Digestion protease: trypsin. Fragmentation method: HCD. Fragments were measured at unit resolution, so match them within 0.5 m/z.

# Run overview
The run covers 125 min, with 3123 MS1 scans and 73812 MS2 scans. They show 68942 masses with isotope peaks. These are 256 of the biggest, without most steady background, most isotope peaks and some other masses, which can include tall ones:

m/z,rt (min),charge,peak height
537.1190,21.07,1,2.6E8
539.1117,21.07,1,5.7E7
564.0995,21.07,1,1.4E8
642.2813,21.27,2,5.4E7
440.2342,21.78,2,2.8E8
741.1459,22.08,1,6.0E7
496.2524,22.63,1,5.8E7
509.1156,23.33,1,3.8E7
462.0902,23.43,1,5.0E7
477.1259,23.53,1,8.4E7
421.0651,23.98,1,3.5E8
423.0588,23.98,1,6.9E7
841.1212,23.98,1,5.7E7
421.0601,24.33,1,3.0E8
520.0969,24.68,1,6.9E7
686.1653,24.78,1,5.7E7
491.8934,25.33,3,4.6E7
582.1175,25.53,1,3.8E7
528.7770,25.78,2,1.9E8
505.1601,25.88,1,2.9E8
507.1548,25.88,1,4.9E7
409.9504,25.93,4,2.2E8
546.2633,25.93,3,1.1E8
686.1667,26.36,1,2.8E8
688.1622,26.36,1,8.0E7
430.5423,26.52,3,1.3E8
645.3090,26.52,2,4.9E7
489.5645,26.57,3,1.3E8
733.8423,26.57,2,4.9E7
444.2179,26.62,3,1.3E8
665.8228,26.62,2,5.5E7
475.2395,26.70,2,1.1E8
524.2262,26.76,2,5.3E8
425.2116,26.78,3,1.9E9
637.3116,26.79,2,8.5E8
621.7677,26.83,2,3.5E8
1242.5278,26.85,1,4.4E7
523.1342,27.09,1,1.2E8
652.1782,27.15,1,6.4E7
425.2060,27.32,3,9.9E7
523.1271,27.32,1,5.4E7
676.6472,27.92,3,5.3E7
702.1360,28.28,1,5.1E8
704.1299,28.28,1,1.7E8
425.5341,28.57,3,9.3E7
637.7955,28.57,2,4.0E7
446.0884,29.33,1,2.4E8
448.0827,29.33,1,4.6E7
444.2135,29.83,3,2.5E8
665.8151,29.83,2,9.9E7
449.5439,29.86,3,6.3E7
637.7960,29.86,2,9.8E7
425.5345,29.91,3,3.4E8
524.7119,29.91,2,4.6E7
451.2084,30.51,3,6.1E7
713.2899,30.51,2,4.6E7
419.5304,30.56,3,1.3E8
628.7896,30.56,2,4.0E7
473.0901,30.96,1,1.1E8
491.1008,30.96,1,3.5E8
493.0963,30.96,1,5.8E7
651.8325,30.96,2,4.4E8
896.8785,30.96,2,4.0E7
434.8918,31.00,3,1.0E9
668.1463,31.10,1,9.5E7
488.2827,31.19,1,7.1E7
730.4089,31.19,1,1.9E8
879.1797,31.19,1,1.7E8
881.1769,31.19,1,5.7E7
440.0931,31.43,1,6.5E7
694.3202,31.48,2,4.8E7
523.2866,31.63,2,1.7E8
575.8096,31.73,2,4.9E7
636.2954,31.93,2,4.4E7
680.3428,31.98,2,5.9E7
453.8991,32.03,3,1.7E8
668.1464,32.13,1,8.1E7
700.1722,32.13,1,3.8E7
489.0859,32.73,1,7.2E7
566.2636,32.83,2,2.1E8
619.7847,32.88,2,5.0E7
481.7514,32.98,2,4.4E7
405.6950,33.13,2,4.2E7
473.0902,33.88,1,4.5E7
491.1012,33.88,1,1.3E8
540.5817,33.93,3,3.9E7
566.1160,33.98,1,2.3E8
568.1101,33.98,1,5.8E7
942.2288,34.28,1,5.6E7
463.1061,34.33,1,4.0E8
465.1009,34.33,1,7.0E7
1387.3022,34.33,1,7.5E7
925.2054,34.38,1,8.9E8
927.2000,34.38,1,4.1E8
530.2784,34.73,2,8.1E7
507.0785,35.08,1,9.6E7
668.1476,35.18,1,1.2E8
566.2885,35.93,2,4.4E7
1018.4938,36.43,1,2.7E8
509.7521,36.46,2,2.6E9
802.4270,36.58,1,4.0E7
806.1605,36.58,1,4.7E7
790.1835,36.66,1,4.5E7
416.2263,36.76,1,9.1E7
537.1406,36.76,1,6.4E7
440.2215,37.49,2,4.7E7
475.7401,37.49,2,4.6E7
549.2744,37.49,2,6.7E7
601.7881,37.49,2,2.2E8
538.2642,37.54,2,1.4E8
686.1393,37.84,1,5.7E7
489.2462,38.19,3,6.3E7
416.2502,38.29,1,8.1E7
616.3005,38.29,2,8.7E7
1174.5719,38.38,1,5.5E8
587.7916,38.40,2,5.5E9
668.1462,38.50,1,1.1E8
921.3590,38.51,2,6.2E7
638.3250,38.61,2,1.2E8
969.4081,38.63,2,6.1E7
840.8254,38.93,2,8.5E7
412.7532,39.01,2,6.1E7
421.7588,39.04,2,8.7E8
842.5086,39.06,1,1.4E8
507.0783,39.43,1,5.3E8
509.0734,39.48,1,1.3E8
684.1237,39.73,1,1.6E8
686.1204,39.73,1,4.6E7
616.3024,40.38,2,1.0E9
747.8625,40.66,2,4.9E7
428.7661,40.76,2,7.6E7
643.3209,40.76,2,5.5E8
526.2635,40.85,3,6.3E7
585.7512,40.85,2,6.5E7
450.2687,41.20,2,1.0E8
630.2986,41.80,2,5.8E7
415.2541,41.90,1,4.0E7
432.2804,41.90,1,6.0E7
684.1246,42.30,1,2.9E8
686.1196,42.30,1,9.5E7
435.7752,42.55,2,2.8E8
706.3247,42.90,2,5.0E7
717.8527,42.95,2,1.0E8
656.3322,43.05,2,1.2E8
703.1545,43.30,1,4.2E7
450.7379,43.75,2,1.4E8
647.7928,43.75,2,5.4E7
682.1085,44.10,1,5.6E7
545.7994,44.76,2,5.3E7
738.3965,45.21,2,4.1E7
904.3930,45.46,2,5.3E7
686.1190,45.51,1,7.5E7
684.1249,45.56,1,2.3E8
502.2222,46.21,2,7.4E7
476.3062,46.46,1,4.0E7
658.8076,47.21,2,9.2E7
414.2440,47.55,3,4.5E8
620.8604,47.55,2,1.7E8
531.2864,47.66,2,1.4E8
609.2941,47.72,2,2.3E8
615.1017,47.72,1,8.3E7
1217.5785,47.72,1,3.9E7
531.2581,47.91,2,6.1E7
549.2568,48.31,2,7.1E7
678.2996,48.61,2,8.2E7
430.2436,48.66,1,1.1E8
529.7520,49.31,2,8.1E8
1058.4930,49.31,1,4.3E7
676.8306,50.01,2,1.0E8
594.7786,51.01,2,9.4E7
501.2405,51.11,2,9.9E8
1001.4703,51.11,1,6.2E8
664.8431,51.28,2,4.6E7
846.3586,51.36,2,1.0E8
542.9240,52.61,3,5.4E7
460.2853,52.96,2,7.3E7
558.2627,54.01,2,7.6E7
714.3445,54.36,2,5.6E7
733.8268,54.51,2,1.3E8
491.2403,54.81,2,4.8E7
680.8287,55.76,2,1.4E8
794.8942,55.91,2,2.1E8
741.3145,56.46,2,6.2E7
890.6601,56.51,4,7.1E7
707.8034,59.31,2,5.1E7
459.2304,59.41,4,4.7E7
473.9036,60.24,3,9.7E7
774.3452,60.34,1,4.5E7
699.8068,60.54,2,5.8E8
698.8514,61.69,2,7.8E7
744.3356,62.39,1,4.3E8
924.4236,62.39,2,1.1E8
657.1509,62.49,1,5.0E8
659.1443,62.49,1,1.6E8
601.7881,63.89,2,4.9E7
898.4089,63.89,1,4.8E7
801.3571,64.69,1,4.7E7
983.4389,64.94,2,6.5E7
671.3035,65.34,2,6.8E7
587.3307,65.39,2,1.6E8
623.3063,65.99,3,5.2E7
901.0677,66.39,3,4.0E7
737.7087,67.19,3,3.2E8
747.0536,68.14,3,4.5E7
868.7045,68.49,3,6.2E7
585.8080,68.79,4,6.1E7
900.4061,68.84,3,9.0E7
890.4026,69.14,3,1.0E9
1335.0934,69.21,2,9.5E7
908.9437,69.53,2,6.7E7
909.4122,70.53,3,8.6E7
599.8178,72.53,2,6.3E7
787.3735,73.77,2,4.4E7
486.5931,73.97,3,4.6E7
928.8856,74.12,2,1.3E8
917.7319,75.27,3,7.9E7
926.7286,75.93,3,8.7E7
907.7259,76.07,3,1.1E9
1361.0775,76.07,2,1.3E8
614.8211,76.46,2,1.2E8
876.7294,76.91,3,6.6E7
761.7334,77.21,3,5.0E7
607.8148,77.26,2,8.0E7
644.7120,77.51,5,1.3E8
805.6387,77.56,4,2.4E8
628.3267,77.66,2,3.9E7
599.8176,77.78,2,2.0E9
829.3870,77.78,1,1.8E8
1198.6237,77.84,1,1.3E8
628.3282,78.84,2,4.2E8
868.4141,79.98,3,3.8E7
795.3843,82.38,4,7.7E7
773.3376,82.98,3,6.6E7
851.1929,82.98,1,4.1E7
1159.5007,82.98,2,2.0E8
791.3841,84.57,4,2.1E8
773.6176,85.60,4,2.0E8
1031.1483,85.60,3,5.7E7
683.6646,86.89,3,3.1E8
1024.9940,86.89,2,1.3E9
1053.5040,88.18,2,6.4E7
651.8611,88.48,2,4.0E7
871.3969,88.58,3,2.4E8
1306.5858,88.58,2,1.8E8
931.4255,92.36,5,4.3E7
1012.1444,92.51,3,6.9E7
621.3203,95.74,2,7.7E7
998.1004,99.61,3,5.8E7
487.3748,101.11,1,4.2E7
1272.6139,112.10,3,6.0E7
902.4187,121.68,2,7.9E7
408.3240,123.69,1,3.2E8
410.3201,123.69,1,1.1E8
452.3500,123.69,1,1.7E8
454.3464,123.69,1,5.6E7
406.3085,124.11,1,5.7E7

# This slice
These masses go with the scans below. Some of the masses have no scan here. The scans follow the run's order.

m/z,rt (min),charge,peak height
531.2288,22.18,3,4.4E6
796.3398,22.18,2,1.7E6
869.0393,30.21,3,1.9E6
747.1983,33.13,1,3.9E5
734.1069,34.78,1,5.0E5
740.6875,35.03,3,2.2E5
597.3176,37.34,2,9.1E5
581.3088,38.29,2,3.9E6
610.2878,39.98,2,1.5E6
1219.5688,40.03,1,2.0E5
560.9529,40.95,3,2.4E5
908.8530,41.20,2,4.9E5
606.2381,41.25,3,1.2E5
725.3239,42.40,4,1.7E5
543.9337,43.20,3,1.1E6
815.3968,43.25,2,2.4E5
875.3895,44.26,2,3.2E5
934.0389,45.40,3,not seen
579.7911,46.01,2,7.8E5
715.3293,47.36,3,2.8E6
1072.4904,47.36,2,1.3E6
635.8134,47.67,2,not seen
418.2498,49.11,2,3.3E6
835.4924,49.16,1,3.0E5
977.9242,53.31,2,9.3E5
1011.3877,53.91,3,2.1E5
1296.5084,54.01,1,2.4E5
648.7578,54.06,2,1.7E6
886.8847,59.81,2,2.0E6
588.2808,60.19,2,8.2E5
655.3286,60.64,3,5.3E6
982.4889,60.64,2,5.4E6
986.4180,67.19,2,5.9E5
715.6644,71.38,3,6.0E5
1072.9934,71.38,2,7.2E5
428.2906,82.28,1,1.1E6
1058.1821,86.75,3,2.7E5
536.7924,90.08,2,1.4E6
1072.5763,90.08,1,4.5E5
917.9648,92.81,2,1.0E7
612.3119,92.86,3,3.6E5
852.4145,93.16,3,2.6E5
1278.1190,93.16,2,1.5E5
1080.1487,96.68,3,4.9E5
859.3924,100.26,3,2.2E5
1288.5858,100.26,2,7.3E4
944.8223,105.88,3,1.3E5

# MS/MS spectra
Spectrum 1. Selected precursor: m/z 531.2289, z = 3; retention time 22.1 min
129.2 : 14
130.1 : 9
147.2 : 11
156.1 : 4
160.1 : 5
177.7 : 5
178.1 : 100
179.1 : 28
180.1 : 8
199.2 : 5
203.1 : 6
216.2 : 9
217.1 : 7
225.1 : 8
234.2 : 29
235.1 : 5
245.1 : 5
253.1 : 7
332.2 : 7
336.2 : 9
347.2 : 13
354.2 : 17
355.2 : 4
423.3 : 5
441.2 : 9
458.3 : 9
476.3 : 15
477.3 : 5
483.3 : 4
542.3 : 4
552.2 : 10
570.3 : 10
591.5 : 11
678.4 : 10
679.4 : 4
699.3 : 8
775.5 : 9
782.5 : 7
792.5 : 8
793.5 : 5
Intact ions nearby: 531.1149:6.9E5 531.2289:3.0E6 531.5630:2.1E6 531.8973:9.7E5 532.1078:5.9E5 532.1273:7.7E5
Matched peaks: 129.2 (y1-H2O); 147.2 (y1); 178.1 (b3++); 199.2 (b2-H2O); 216.2 (y2-H2O); 234.2 (y2); 336.2 (b3-H2O); 347.2 (y3); 354.2 (b3); 355.2 (b3 iso1); 423.3 (b4-H2O); 441.2 (b4); 476.3 (y4); 477.3 (y4 iso1); 542.3 (a5); 552.2 (b5-H2O); 570.3 (b5); 591.5 (y5); 678.4 (y6); 699.3 (b6); 792.5 (y7); 793.5 (y7 iso1)
Sequences that fit:
* TDHSEETNSDELSK: confident

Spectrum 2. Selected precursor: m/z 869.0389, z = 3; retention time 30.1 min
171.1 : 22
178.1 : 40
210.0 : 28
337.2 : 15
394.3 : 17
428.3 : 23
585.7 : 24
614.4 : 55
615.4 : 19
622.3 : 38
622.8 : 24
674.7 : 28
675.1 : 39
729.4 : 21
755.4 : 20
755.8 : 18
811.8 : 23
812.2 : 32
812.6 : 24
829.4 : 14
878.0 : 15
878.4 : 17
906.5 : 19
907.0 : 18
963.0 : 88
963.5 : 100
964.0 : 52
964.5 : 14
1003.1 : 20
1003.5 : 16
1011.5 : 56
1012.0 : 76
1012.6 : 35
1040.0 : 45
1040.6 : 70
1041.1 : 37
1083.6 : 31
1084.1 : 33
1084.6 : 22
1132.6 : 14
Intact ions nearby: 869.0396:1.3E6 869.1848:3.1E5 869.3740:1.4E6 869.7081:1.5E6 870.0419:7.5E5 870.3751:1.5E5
Matched peaks: 428.3 (y4); 585.7 (y17+++); 614.4 (y6); 615.4 (y6 iso1); 622.3 (y12++); 674.7 (y20+++); 729.4 (y7); 755.4 (y23+++); 811.8 (y25+++); 829.4 (y16++); 878.0 (y17++); 906.5 (y18++); 963.0 (y19++); 1011.5 (y20++); 1040.0 (y21++); 1083.6 (y22++)
Sequences that fit:
* GDP[+15.9949]GPSGPP[+15.9949]GPP[+15.9949]GEDGERGDDGEVGPR: unlikely

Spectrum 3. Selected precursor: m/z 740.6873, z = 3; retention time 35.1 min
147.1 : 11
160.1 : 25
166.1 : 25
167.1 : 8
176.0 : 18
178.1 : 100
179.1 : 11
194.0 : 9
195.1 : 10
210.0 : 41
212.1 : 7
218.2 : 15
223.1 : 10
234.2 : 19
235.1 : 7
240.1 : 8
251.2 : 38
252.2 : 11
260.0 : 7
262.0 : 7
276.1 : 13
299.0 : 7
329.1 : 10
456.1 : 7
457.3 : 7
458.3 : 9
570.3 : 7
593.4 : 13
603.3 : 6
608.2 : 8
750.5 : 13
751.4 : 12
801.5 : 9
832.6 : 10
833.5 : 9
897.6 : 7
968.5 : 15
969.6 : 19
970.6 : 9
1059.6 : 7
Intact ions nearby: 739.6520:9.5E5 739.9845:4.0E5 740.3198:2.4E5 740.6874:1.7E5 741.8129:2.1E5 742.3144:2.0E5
Matched peaks: 262.0 (b5++); 457.3 (b10-H2O++); 593.4 (b6); 801.5 (y6); 832.6 (b9); 1059.6 (y8)
Sequences that fit:
* [+57.0215]-RPGPGAPAAVTEEEHC[+57.0215]TVER: unlikely

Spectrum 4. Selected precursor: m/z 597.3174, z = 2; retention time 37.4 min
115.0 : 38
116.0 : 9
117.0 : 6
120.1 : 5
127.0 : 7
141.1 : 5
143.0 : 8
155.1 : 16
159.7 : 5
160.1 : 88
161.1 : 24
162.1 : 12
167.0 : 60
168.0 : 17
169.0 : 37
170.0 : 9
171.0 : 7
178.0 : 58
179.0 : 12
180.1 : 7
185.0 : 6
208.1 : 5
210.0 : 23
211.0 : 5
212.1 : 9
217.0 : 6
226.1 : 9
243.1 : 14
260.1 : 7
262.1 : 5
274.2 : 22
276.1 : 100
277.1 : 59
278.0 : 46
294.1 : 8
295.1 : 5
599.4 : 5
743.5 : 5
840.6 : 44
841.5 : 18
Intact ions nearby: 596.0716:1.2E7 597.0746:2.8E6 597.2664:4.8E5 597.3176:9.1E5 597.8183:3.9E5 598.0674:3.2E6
Matched peaks: 127.0 (a2); 155.1 (b2); 208.1 (b3-H2O); 226.1 (b3); 274.2 (y2); 599.4 (y5); 743.5 (y7); 840.6 (y8); 841.5 (y8 iso1)
Sequences that fit:
* GPAQPGSPIDVR: probable

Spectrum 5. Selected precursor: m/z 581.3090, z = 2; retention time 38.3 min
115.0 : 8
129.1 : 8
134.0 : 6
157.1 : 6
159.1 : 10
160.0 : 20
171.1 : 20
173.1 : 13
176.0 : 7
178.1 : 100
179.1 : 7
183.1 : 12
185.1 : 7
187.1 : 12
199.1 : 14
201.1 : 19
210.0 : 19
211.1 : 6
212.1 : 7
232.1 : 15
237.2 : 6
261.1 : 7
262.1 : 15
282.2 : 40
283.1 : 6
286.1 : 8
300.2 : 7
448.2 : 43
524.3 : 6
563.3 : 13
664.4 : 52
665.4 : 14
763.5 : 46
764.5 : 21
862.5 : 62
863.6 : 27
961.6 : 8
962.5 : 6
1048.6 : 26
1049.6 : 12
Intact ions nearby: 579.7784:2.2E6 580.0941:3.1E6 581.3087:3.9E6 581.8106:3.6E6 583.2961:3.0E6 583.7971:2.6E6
Matched peaks: 157.1 (y1-H2O); 173.1 (a2); 183.1 (b2-H2O); 201.1 (b2); 232.1 (y2); 282.2 (y5++ or b3-H2O); 300.2 (b3); 448.2 (y4); 563.3 (y5); 664.4 (y6); 665.4 (y6 iso1); 763.5 (y7); 764.5 (y7 iso1); 862.5 (y8); 863.6 (y8 iso1); 961.6 (y9); 962.5 (y9 iso1); 1048.6 (y10); 1049.6 (y10 iso1)
Sequences that fit:
* ISVVVTDSEGR: confident

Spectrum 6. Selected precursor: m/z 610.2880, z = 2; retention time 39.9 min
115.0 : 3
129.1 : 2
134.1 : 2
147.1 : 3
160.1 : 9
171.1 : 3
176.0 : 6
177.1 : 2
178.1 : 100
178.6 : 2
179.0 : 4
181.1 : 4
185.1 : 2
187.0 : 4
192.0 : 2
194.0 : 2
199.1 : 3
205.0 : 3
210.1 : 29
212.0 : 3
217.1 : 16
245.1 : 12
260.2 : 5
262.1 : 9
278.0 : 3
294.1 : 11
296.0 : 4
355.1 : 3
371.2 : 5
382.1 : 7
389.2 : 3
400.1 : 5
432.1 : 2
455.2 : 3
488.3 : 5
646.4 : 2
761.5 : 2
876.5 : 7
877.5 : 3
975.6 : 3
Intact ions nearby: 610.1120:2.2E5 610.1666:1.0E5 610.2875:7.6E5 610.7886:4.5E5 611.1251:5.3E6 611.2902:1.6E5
Matched peaks: 129.1 (y1-H2O); 147.1 (y1); 217.1 (a2); 245.1 (b2); 260.2 (y2); 371.2 (y3-H2O); 389.2 (y3); 488.3 (y4); 646.4 (y6); 761.5 (y7); 876.5 (y8); 877.5 (y8 iso1); 975.6 (y9)
Sequences that fit:
* DEVDDSAVELK: confident

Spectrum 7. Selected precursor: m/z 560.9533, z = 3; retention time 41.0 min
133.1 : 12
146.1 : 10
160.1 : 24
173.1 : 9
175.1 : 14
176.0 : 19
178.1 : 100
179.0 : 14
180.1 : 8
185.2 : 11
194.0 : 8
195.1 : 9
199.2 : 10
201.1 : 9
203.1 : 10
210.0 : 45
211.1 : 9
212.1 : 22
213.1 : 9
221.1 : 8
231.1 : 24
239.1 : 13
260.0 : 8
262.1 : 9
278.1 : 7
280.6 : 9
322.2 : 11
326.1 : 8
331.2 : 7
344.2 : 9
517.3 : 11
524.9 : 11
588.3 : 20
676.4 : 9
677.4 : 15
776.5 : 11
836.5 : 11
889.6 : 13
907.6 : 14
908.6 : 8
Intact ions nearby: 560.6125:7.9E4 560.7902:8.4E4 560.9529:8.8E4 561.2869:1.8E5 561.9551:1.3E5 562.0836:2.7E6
Matched peaks: 175.1 (y1); 212.1 (b4++); 239.1 (b2); 280.6 (b5++); 326.1 (b3); 331.2 (b6++); 344.2 (y3-NH3); 517.3 (y5); 588.3 (y6); 836.5 (y8); 907.6 (y9); 908.6 (y9 iso1)
Sequences that fit:
* THSPHTLATFAGVGER: confident

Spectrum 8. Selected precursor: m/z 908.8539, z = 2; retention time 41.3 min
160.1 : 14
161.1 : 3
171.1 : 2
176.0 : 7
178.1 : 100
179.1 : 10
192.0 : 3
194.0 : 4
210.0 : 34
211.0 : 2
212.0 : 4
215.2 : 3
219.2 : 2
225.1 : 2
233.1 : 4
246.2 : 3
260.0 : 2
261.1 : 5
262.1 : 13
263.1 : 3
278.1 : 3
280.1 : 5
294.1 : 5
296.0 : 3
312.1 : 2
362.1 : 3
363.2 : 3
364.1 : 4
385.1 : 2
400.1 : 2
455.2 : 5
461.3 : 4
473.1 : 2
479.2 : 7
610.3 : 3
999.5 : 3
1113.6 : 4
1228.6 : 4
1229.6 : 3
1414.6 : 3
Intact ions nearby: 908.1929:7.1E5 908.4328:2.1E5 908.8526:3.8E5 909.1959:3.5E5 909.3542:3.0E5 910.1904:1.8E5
Matched peaks: 215.2 (a2); 225.1 (b2-H2O); 385.1 (b3-H2O); 610.3 (y4); 999.5 (y8); 1113.6 (y9); 1228.6 (y10); 1229.6 (y10 iso1); 1414.6 (y12)
Sequences that fit:
* ELC[+57.0215]SVDNGGC[+57.0215]DQFC[+57.0215]R: probable

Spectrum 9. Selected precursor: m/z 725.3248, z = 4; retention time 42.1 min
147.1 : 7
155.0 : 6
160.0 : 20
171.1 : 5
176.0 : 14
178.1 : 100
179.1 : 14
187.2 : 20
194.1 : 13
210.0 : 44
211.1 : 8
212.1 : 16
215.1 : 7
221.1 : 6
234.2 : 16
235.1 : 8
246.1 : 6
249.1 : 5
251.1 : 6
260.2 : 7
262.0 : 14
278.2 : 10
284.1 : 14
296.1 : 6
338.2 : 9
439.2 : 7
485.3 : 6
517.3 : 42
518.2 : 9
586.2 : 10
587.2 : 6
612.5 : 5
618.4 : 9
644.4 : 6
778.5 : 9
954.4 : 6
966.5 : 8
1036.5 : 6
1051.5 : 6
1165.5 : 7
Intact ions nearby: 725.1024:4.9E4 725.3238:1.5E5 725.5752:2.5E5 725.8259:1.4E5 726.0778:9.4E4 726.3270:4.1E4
Matched peaks: 147.1 (y1); 187.2 (a2); 215.1 (b2); 234.2 (y2); 517.3 (y5); 518.2 (y5 iso1); 618.4 (y6); 778.5 (y7)
Sequences that fit:
* ITFAHEVGHNFGSPHDSGTEC[+57.0215]TPGESK: probable

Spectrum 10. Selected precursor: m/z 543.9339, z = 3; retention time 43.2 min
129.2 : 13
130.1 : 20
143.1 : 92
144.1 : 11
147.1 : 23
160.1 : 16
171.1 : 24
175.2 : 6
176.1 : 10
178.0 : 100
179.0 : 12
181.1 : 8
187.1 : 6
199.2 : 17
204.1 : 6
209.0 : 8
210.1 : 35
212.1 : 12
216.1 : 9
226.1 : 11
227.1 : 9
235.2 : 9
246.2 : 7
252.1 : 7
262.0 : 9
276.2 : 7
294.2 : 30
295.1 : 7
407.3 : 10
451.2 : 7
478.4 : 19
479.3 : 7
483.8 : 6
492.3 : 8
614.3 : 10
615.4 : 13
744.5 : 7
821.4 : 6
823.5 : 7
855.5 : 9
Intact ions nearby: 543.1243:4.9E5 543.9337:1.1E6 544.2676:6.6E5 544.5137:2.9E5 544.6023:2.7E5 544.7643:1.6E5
Matched peaks: 129.2 (y1-H2O); 130.1 (y1-NH3); 143.1 (a2); 147.1 (y1); 171.1 (b2); 204.1 (y3++); 276.2 (y2-H2O); 294.2 (y2); 407.3 (y3); 478.4 (y4); 479.3 (y4 iso1); 492.3 (y8-H2O++); 615.4 (y5); 744.5 (y6)
Sequences that fit:
* GLTNQDEQEHALFK: confident

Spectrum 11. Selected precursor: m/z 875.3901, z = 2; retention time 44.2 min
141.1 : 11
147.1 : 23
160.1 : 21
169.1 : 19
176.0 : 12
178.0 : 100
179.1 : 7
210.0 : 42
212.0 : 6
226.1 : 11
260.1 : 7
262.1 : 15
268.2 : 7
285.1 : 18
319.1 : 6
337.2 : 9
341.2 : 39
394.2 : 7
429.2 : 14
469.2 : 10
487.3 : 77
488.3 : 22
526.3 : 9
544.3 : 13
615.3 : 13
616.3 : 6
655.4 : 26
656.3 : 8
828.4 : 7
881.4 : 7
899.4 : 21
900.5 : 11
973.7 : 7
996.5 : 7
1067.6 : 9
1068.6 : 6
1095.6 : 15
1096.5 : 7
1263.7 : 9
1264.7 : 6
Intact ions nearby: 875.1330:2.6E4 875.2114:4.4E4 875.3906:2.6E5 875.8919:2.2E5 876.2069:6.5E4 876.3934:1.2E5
Matched peaks: 147.1 (y1); 262.1 (y2); 268.2 (b2-NH3); 285.1 (b2); 319.1 (y3); 469.2 (y5-H2O or a4); 487.3 (y5); 488.3 (y5 iso1); 655.4 (y7); 656.3 (y7 iso1); 828.4 (b7); 881.4 (b8-H2O); 899.4 (b8); 900.5 (b8 iso1); 996.5 (b9); 1095.6 (b10); 1096.5 (b10 iso1); 1263.7 (b12); 1264.7 (b12 iso1)
Sequences that fit:
* FHPDTDDAPVPAPAGDQ: confident

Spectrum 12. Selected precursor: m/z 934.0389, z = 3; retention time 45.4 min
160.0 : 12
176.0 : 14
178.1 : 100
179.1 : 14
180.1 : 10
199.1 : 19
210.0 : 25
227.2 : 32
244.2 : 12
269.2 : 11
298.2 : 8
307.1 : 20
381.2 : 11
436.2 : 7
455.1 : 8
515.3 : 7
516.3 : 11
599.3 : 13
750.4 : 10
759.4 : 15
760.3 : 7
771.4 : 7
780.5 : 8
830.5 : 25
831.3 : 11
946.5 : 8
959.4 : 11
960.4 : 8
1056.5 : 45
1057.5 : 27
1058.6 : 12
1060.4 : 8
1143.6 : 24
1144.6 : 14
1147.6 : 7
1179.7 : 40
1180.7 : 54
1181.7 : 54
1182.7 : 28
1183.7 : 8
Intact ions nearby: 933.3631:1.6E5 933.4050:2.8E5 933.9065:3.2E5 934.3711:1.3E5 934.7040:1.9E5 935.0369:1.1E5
Matched peaks: 269.2 (b3); 307.1 (y2); 381.2 (b4-NH3); 436.2 (y3); 599.3 (y4); 750.4 (b8); 759.4 (y5); 760.3 (y5 iso1); 830.5 (y6); 831.3 (y6 iso1); 959.4 (y7); 960.4 (y7 iso1); 1056.5 (y8); 1057.5 (y8 iso1); 1060.4 (y18-H2O++); 1143.6 (y9); 1144.6 (y9 iso1)
Sequences that fit:
* GNPEPPASSEM[+15.9949]DDNSLSPEAC[+57.0215]YEC[+57.0215]K: probable

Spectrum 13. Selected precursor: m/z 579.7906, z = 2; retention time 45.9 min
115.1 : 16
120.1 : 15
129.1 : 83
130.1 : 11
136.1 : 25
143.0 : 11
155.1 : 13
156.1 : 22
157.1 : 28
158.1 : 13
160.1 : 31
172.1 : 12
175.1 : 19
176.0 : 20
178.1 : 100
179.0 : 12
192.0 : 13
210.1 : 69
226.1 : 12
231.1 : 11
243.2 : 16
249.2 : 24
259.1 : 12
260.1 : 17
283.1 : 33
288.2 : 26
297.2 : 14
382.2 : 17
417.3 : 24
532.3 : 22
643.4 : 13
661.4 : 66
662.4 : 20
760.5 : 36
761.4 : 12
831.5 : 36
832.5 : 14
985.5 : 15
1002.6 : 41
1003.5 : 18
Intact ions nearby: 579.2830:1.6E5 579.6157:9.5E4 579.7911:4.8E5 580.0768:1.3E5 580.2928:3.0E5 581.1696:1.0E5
Matched peaks: 129.1 (a2); 157.1 (b2); 175.1 (y1); 288.2 (y2); 382.2 (b5-NH3); 417.3 (y3); 532.3 (y4); 643.4 (y5-H2O); 661.4 (y5); 662.4 (y5 iso1); 760.5 (y6); 761.4 (y6 iso1); 831.5 (y7); 832.5 (y7 iso1); 985.5 (y9-NH3); 1002.6 (y9); 1003.5 (y9 iso1)
Sequences that fit:
* GVGNAVEDELR: confident

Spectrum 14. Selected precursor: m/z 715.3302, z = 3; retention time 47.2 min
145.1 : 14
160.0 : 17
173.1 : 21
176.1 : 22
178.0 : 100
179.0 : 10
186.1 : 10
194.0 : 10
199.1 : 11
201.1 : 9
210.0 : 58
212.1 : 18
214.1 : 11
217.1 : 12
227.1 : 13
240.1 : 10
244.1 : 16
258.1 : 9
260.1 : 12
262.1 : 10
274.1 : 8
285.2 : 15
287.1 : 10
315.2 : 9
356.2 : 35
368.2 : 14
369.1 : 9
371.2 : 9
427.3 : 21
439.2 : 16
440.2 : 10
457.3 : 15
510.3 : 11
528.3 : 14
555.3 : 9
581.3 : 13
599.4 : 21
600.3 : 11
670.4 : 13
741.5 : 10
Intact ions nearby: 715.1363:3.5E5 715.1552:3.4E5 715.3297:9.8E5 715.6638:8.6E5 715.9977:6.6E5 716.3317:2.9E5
Matched peaks: 145.1 (a2); 173.1 (b2); 217.1 (y2-NH3); 244.1 (b3); 274.1 (y3-NH3); 315.2 (b4); 368.2 (b5-H2O); 439.2 (b6-H2O); 457.3 (b6); 510.3 (b7-H2O); 528.3 (b7); 581.3 (b8-H2O); 599.4 (b8); 670.4 (b9); 741.5 (b10)
Sequences that fit:
* TAAAAAAAAAAEQEPEEAGATGQS: probable

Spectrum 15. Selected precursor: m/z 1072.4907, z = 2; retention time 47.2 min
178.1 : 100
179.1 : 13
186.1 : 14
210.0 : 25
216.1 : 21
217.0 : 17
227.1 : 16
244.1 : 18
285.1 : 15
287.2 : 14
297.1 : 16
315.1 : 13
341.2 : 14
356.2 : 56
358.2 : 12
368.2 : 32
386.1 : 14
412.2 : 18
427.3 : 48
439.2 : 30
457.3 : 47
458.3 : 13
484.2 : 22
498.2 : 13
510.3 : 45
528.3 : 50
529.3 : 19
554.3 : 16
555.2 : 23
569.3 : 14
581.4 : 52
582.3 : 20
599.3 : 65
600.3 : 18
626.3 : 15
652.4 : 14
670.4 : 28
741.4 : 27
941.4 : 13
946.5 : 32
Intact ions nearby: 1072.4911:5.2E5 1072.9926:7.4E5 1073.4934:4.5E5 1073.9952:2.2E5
Same neutral mass as scan 14, in a different charge state and at about the same time. Shared peaks include scan 14's b3, b4, b6, b7, b8, b9 and b10.
Matched peaks: 216.1 (a3 or y2-H2O); 244.1 (b3); 287.2 (a4); 315.1 (b4); 358.2 (a5); 368.2 (b5-H2O); 386.1 (b5); 439.2 (b6-H2O); 457.3 (b6); 458.3 (b6 iso1); 510.3 (b7-H2O); 528.3 (b7); 529.3 (b7 iso1); 581.4 (b8-H2O); 582.3 (b8-H2O iso1); 599.3 (b8); 600.3 (b8 iso1); 652.4 (b9-H2O); 670.4 (b9); 741.4 (b10); 946.5 (y10)
Sequences that fit:
* TAAAAAAAAAAEQEPEEAGATGQS: probable

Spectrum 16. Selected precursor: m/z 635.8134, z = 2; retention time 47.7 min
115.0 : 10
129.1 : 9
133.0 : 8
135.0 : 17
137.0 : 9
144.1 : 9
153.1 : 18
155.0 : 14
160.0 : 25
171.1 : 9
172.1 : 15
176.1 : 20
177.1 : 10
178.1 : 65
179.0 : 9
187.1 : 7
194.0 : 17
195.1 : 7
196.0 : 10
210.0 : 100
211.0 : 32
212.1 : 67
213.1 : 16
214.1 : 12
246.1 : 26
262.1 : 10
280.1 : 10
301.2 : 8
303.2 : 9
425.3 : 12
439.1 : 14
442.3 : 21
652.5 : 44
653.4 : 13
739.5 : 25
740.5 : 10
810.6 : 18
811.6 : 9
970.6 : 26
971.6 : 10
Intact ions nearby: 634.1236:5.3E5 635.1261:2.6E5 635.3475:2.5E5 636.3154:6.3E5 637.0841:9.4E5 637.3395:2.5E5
Matched peaks: 115.0 (b1); 144.1 (a2); 172.1 (b2); 301.2 (b3); 425.3 (y4-NH3); 442.3 (y4); 652.5 (y6); 653.4 (y6 iso1); 739.5 (y7); 740.5 (y7 iso1); 810.6 (y8); 811.6 (y8 iso1); 970.6 (y9); 971.6 (y9 iso1)
Sequences that fit:
* [+57.0215]-GGEC[+57.0215]ASPLPGLR: likely

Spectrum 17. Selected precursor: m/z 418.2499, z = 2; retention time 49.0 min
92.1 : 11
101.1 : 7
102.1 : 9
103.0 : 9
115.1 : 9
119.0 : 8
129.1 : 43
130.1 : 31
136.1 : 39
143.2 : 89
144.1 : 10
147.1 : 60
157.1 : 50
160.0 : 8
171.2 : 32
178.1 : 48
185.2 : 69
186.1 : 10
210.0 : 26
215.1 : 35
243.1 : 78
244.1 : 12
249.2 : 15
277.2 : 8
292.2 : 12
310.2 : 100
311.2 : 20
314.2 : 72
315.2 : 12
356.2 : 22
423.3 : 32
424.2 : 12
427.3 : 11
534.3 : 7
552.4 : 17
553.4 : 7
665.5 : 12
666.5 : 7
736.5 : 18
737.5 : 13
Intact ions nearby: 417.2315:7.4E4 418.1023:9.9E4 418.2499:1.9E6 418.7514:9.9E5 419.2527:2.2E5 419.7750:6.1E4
Matched peaks: 129.1 (y1-H2O); 136.1 (Imm-Y); 143.2 (a2); 147.1 (y1); 171.2 (b2); 292.2 (y2-H2O); 310.2 (y2); 423.3 (y3); 424.2 (y3 iso1); 534.3 (y4-H2O); 552.4 (y4); 553.4 (y4 iso1); 665.5 (y5); 736.5 (y6)
Sequences that fit:
* VALELYK: confident

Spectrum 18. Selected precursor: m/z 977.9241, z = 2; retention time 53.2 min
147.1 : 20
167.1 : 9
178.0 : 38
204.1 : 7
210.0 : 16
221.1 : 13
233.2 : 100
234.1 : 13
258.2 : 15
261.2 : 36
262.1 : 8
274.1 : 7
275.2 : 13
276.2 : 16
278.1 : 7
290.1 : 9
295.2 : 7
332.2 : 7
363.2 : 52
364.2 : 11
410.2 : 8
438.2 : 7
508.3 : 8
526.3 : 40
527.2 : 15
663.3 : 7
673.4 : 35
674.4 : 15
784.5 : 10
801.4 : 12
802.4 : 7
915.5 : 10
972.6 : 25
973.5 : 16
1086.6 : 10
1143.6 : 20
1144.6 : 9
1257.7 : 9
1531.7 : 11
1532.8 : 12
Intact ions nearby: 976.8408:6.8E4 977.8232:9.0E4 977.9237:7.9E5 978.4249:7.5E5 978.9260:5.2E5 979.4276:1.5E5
Matched peaks: 147.1 (y1); 233.2 (a2); 258.2 (y2-H2O); 261.2 (b2); 276.2 (y2); 363.2 (y3); 364.2 (y3 iso1); 508.3 (y4-H2O); 526.3 (y4); 527.2 (y4 iso1); 673.4 (y5); 674.4 (y5 iso1); 784.5 (a7 or y6-NH3); 801.4 (y6); 802.4 (y6 iso1); 915.5 (y7); 972.6 (y8); 973.5 (y8 iso1); 1086.6 (y9); 1143.6 (y10); 1144.6 (y10 iso1); 1257.7 (y11); 1531.7 (y14); 1532.8 (y14 iso1)
Sequences that fit:
* FIYGGC[+57.0215]NGNGNQFYSEK: confident

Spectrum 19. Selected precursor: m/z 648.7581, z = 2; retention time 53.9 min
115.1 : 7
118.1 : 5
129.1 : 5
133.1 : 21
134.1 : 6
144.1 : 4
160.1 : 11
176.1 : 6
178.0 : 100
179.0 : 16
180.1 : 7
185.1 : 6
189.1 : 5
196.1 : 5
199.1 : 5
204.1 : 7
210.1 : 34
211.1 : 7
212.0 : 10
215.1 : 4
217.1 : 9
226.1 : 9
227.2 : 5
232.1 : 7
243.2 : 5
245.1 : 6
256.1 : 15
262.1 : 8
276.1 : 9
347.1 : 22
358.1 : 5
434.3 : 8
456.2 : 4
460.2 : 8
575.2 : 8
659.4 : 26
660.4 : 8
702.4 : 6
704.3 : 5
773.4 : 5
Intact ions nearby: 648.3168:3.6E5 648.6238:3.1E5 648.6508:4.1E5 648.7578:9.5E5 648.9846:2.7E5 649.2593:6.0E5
Matched peaks: 118.1 (y1); 217.1 (y2); 276.1 (b2); 347.1 (b3)
Sequences that fit:
* DC[+57.0215]ALDEDTC[+57.0215]VV: probable

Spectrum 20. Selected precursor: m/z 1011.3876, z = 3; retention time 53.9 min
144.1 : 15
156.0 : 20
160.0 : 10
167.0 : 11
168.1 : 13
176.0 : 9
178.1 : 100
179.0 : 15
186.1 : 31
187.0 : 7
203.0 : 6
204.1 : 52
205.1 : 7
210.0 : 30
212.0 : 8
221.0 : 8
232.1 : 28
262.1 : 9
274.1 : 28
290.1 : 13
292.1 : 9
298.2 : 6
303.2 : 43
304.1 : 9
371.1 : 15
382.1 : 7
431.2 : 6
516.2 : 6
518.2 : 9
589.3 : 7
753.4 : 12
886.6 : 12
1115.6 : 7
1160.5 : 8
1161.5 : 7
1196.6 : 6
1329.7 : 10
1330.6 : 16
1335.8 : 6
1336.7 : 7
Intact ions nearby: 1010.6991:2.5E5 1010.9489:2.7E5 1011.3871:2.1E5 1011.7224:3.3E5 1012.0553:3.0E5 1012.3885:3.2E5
Matched peaks: 156.0 (y1); 186.1 (y3++); 204.1 (a2); 232.1 (b2); 303.2 (b3); 371.1 (y3); 431.2 (b5); 516.2 (a6); 518.2 (y4); 589.3 (y5); 886.6 (y8); 1161.5 (y10); 1329.7 (y12)
Sequences that fit:
* C[+57.0215]AAAGIC[+57.0215]C[+57.0215]SPDGC[+57.0215]HADPAC[+57.0215]DPEAAFSQH: probable

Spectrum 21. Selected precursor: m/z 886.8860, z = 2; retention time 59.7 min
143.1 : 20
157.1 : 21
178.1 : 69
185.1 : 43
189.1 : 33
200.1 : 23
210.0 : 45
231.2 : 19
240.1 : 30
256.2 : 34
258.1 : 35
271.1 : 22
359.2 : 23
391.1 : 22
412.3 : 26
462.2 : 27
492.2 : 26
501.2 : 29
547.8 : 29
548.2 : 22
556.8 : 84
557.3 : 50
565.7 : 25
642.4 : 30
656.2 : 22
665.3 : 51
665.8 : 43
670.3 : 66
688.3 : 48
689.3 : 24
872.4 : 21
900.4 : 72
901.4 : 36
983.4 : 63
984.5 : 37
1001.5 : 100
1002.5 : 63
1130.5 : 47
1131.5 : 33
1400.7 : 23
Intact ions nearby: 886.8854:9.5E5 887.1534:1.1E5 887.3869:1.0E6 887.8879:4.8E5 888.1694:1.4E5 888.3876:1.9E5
Matched peaks: 189.1 (y2); 670.3 (b6-H2O); 688.3 (b6); 689.3 (b6 iso1); 872.4 (a8); 900.4 (b8); 901.4 (b8 iso1); 983.4 (b9-H2O); 984.5 (b9-H2O iso1); 1001.5 (b9); 1002.5 (b9 iso1); 1130.5 (b10); 1131.5 (b10 iso1); 1400.7 (b13)
Sequences that fit:
* EPAC[+57.0215]DDPDTEQAALAAV: probable

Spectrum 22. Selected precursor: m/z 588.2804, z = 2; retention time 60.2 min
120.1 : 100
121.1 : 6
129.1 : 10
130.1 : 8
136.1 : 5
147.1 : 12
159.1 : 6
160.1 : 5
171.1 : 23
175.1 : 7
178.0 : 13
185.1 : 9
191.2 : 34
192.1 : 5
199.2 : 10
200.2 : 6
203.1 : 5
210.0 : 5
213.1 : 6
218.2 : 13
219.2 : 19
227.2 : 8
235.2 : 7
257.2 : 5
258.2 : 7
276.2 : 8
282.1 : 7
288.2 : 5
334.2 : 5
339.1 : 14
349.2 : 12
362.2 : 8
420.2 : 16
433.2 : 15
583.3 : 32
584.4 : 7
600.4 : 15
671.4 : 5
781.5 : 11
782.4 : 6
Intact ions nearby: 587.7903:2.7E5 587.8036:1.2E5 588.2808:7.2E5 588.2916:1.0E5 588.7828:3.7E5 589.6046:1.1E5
Matched peaks: 120.1 (Imm-F); 129.1 (y1-H2O); 147.1 (y1); 185.1 (a2); 213.1 (b2); 258.2 (y2-H2O); 276.2 (y2); 282.1 (b3-H2O); 339.1 (b4-H2O)
Sequences that fit:
* DPSGFAPEVQ[+0.9840]K: unlikely
* DPSGFAPEVQK at M+1: unlikely
The 1 Da shift has two readings: isotope or deamidation.

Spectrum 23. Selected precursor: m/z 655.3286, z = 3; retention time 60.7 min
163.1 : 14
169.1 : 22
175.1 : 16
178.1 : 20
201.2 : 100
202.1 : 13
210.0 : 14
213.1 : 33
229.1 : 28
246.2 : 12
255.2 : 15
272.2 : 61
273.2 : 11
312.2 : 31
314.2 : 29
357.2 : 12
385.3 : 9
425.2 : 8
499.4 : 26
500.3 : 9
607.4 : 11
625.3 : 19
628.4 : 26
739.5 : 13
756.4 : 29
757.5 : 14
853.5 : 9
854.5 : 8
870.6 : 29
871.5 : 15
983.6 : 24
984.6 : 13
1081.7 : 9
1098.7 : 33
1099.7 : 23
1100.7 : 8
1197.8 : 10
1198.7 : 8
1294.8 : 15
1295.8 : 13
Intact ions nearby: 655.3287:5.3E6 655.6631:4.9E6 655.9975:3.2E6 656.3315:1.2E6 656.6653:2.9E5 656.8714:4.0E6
Matched peaks: 175.1 (y1); 201.2 (a2); 229.1 (b2); 255.2 (y2-NH3); 272.2 (y2); 357.2 (b3); 385.3 (y3); 499.4 (y4); 500.3 (y4 iso1); 628.4 (y5); 739.5 (y6-NH3 or a7); 756.4 (y6); 757.5 (y6 iso1); 853.5 (y7-NH3); 870.6 (y7); 871.5 (y7 iso1); 983.6 (y8); 984.6 (y8 iso1); 1098.7 (y9); 1099.7 (y9 iso1); 1197.8 (y10); 1198.7 (y10 iso1); 1294.8 (y11); 1295.8 (y11 iso1)
Sequences that fit:
* N[+0.9840]LQPDTPVDINQENIPR: probable

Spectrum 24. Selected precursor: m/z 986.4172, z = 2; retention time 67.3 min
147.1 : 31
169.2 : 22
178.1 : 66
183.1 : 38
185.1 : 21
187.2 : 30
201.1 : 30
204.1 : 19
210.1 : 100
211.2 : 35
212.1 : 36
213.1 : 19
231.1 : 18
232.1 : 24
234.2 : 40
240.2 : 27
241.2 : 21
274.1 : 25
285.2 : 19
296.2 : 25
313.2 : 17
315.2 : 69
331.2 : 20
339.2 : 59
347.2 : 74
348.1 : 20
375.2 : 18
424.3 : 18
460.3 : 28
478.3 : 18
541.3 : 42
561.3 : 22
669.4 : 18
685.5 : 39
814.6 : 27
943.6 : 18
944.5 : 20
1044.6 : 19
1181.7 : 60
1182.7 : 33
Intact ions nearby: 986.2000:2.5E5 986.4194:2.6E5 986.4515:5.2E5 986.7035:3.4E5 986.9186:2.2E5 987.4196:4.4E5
Matched peaks: 147.1 (y1); 187.2 (a2); 201.1 (y2-NH3); 315.2 (y3); 347.2 (a3); 375.2 (b3); 561.3 (b5); 1181.7 (y11); 1182.7 (y11 iso1)
Sequences that fit:
* DVC[+57.0215]ADMVGTFTDTEDPAK: possible

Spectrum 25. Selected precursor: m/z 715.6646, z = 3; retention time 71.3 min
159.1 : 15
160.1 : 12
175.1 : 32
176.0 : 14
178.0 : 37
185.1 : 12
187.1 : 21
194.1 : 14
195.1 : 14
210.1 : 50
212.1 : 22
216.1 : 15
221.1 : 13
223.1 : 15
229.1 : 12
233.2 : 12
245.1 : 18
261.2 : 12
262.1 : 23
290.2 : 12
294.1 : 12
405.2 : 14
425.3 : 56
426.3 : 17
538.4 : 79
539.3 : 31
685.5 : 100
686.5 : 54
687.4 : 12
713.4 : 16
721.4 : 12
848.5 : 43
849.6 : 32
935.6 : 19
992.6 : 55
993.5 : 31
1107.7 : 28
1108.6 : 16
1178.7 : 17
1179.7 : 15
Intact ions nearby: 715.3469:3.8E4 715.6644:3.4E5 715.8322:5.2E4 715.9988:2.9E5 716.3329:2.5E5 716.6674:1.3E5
Matched peaks: 175.1 (y1); 221.1 (b2); 245.1 (y2-NH3); 262.1 (y2); 405.2 (b4-H2O); 425.3 (y3); 426.3 (y3 iso1); 538.4 (y4); 539.3 (y4 iso1); 685.5 (y5); 686.5 (y5 iso1); 721.4 (b7-H2O); 848.5 (y6); 935.6 (y7); 992.6 (y8); 993.5 (y8 iso1); 1107.7 (y9); 1108.6 (y9 iso1); 1178.7 (y10); 1179.7 (y10 iso1)
Sequences that fit:
* YGTTTSQLDADGSYFLYSR: confident

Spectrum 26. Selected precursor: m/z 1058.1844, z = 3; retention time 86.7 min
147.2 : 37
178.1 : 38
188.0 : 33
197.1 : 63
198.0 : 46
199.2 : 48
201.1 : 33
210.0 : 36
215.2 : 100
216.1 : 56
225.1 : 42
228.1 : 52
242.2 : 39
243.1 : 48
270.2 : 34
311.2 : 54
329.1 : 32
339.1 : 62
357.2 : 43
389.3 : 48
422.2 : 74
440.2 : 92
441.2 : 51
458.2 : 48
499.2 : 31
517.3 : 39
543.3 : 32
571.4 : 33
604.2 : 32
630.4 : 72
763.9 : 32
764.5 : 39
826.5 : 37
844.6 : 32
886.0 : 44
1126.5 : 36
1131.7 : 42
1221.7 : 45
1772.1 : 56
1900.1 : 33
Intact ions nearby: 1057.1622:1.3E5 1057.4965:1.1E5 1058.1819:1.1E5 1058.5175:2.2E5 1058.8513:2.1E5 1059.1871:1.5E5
Matched peaks: 147.2 (y1); 215.2 (a2); 225.1 (b2-H2O); 243.1 (b2); 329.1 (a3); 357.2 (b3); 389.3 (y3); 440.2 (b4-H2O); 458.2 (b4); 517.3 (y4); 571.4 (b5); 630.4 (y5); 763.9 (y13++); 844.6 (y7); 886.0 (y15++); 1131.7 (y10); 1221.7 (y21++); 1900.1 (y16)
Sequences that fit:
* ELNTLC[+57.0215]SELNVEPFHEEGETTILQLEK: confident

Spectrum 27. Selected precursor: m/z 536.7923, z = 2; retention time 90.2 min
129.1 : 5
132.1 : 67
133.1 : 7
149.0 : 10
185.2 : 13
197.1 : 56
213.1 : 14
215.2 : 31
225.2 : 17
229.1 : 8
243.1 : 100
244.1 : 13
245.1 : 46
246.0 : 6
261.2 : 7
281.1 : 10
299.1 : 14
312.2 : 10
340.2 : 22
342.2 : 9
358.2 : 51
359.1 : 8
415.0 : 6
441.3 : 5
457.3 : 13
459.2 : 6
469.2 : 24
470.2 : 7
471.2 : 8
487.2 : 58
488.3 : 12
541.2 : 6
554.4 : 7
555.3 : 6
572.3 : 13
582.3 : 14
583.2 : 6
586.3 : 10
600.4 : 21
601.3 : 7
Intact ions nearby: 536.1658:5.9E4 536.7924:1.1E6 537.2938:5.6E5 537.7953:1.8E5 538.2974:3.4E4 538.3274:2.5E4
Matched peaks: 132.1 (y1); 215.2 (a2); 225.2 (b2-H2O); 243.1 (b2); 261.2 (y2); 340.2 (b3-H2O); 358.2 (b3); 359.1 (b3 iso1); 459.2 (a4); 469.2 (b4-H2O); 470.2 (b4-H2O iso1); 487.2 (b4); 488.3 (b4 iso1); 572.3 (a5); 582.3 (b5-H2O); 583.2 (b5-H2O iso1); 586.3 (y5); 600.4 (b5); 601.3 (b5 iso1)
Sequences that fit:
* EIDEIVIEL: confident

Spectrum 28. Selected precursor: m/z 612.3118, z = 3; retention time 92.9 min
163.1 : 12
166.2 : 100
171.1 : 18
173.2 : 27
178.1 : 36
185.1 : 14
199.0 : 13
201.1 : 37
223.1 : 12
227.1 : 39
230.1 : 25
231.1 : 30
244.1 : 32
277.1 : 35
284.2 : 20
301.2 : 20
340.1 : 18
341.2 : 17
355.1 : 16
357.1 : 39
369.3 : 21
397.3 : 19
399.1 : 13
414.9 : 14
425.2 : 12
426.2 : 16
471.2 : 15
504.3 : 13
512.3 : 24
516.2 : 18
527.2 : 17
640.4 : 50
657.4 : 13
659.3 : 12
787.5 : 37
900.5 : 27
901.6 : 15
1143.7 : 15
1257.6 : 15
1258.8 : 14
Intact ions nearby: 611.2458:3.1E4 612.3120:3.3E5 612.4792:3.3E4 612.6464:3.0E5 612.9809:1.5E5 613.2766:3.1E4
Matched peaks: 166.2 (y1); 171.1 (b3++); 244.1 (b2); 277.1 (y2-H2O); 527.2 (b5); 640.4 (b6); 787.5 (b7); 900.5 (b8); 901.6 (b8 iso1); 1143.7 (b10); 1257.6 (b11); 1258.8 (b11 iso1)
Sequences that fit:
* KDPEGLFLQDNIVAEF: confident

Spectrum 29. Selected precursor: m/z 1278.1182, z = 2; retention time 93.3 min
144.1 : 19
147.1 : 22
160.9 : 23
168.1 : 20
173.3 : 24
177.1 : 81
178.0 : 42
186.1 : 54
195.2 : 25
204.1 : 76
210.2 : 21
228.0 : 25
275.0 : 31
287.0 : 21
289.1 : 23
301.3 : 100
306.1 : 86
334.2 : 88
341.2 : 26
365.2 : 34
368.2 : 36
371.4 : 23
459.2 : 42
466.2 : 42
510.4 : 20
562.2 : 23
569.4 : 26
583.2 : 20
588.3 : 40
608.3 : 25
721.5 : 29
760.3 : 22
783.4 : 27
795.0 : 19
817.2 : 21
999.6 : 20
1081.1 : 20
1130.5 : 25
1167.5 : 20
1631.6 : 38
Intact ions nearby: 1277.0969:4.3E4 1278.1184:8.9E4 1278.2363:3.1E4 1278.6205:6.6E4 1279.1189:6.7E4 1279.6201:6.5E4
Matched peaks: 147.1 (y1); 177.1 (a2); 186.1 (y2-H2O); 204.1 (y2); 301.3 (y3); 306.1 (a3); 334.2 (b3); 459.2 (y5); 588.3 (y6); 783.4 (y8-NH3); 999.6 (b10-NH3)
Sequences that fit:
* GFEIPTNGLSEFAGYGDLVESAPGK: probable

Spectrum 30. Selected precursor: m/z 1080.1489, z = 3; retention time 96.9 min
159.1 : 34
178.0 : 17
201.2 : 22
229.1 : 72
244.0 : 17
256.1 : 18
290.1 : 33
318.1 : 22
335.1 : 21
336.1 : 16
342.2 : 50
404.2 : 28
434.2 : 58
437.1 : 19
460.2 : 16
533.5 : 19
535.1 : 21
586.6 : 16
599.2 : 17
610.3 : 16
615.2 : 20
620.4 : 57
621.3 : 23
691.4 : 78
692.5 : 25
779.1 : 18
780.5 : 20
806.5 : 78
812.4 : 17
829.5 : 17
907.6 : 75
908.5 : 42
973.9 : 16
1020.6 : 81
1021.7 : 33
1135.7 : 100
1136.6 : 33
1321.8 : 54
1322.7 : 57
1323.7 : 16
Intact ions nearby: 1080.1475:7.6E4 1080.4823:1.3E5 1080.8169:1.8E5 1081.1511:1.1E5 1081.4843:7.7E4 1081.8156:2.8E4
Matched peaks: 159.1 (Imm-W); 201.2 (a2); 229.1 (b2); 318.1 (y2-NH3); 335.1 (y2); 342.2 (b3); 434.2 (y3); 533.5 (y4); 620.4 (y5); 621.3 (y5 iso1); 691.4 (y6); 692.5 (y6 iso1); 806.5 (y7); 812.4 (b7); 907.6 (y8); 908.5 (y8 iso1); 1020.6 (y9); 1021.7 (y9 iso1); 1135.7 (y10); 1136.6 (y10 iso1); 1321.8 (y11)
Sequences that fit:
* VEIYYSGQWGTVC[+57.0215]ENMWDLTDASVVC[+57.0215]R: confident

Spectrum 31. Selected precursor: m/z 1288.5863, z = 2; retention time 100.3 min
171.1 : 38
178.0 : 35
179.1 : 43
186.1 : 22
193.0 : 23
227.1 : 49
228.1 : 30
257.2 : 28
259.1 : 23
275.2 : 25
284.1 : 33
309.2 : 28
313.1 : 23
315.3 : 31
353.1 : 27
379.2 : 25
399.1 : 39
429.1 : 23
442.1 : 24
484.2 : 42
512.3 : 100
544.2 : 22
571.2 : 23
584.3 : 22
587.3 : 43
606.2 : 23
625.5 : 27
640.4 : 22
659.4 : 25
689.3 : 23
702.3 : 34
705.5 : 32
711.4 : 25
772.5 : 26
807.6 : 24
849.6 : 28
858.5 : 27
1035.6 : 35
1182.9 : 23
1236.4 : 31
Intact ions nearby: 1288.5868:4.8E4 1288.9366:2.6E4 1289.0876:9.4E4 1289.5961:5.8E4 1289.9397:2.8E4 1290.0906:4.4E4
Matched peaks: 399.1 (b4); 512.3 (b5); 587.3 (y5); 659.4 (b6); 702.3 (y6); 772.5 (b7); 1035.6 (y9); 1182.9 (y21++)
Sequences that fit:
* DPEGLFLQDNIVAEFSVDENGHM: probable

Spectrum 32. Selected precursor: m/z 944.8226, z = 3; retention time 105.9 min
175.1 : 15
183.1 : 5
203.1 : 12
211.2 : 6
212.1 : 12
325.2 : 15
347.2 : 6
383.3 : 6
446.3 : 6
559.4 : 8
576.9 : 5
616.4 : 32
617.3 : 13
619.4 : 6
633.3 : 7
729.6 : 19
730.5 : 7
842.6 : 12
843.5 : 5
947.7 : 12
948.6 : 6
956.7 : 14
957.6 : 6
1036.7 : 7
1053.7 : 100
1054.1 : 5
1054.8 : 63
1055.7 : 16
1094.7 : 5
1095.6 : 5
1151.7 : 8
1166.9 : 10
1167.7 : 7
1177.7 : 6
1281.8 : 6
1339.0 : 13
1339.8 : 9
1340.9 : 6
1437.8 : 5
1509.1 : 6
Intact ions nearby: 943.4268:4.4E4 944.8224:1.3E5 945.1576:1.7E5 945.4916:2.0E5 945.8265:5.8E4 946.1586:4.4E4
Matched peaks: 175.1 (y1); 203.1 (a2); 347.2 (y3); 446.3 (y4); 559.4 (y5); 616.4 (y6); 617.3 (y6 iso1); 729.6 (y7); 730.5 (y7 iso1); 842.6 (y8); 843.5 (y8 iso1); 956.7 (y9); 957.6 (y9 iso1); 1036.7 (y10-NH3); 1053.7 (y10); 1054.1 (y20++); 1166.9 (y11); 1167.7 (y11 iso1); 1177.7 (b11); 1281.8 (y12); 1339.0 (y13); 1339.8 (y13 iso1); 1509.1 (y15)
Sequences that fit:
* TEPLGDLHNEAFGLGDLPNLLGLVGDR: confident

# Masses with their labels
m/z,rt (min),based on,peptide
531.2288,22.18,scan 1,TDHSEETNSDELSK
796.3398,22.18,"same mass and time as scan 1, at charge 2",TDHSEETNSDELSK
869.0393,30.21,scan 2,GDP[+15.9949]GPSGPP[+15.9949]GPP[+15.9949]GEDGERGDDGEVGPR (only a guess)
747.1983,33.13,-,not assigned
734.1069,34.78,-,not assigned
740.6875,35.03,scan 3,[+57.0215]-RPGPGAPAAVTEEEHC[+57.0215]TVER (only a guess)
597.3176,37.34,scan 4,GPAQPGSPIDVR
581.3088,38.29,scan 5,ISVVVTDSEGR
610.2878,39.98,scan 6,DEVDDSAVELK
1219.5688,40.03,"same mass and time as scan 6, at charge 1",DEVDDSAVELK
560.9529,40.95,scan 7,THSPHTLATFAGVGER
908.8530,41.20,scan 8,ELC[+57.0215]SVDNGGC[+57.0215]DQFC[+57.0215]R
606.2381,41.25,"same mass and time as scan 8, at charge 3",ELC[+57.0215]SVDNGGC[+57.0215]DQFC[+57.0215]R
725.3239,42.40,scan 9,ITFAHEVGHNFGSPHDSGTEC[+57.0215]TPGESK
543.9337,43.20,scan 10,GLTNQDEQEHALFK
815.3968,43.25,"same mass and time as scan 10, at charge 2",GLTNQDEQEHALFK
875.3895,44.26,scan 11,FHPDTDDAPVPAPAGDQ
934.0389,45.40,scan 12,GNPEPPASSEM[+15.9949]DDNSLSPEAC[+57.0215]YEC[+57.0215]K
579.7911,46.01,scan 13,GVGNAVEDELR
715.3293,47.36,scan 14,TAAAAAAAAAAEQEPEEAGATGQS
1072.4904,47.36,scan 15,TAAAAAAAAAAEQEPEEAGATGQS
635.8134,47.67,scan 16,[+57.0215]-GGEC[+57.0215]ASPLPGLR (uncertain)
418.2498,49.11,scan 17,VALELYK
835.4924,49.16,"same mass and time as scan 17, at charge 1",VALELYK
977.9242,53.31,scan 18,FIYGGC[+57.0215]NGNGNQFYSEK
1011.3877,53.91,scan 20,C[+57.0215]AAAGIC[+57.0215]C[+57.0215]SPDGC[+57.0215]HADPAC[+57.0215]DPEAAFSQH
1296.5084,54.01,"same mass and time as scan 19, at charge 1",DC[+57.0215]ALDEDTC[+57.0215]VV
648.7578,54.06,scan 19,DC[+57.0215]ALDEDTC[+57.0215]VV
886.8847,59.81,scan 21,EPAC[+57.0215]DDPDTEQAALAAV
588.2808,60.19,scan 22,DPSGFAPEVQ[+0.9840]K (only a guess)
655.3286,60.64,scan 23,N[+0.9840]LQPDTPVDINQENIPR
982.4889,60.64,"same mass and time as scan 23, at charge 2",N[+0.9840]LQPDTPVDINQENIPR
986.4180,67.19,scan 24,DVC[+57.0215]ADMVGTFTDTEDPAK (uncertain)
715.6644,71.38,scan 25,YGTTTSQLDADGSYFLYSR
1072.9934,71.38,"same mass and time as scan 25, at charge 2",YGTTTSQLDADGSYFLYSR
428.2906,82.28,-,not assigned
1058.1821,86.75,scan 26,ELNTLC[+57.0215]SELNVEPFHEEGETTILQLEK
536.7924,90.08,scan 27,EIDEIVIEL
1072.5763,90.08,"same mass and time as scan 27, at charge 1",EIDEIVIEL
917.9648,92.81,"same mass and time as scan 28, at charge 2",KDPEGLFLQDNIVAEF
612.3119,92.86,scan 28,KDPEGLFLQDNIVAEF
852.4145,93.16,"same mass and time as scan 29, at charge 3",GFEIPTNGLSEFAGYGDLVESAPGK
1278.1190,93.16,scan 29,GFEIPTNGLSEFAGYGDLVESAPGK
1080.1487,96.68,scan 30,VEIYYSGQWGTVC[+57.0215]ENMWDLTDASVVC[+57.0215]R
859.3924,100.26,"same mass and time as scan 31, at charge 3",DPEGLFLQDNIVAEFSVDENGHM
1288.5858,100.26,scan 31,DPEGLFLQDNIVAEFSVDENGHM
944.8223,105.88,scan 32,TEPLGDLHNEAFGLGDLPNLLGLVGDR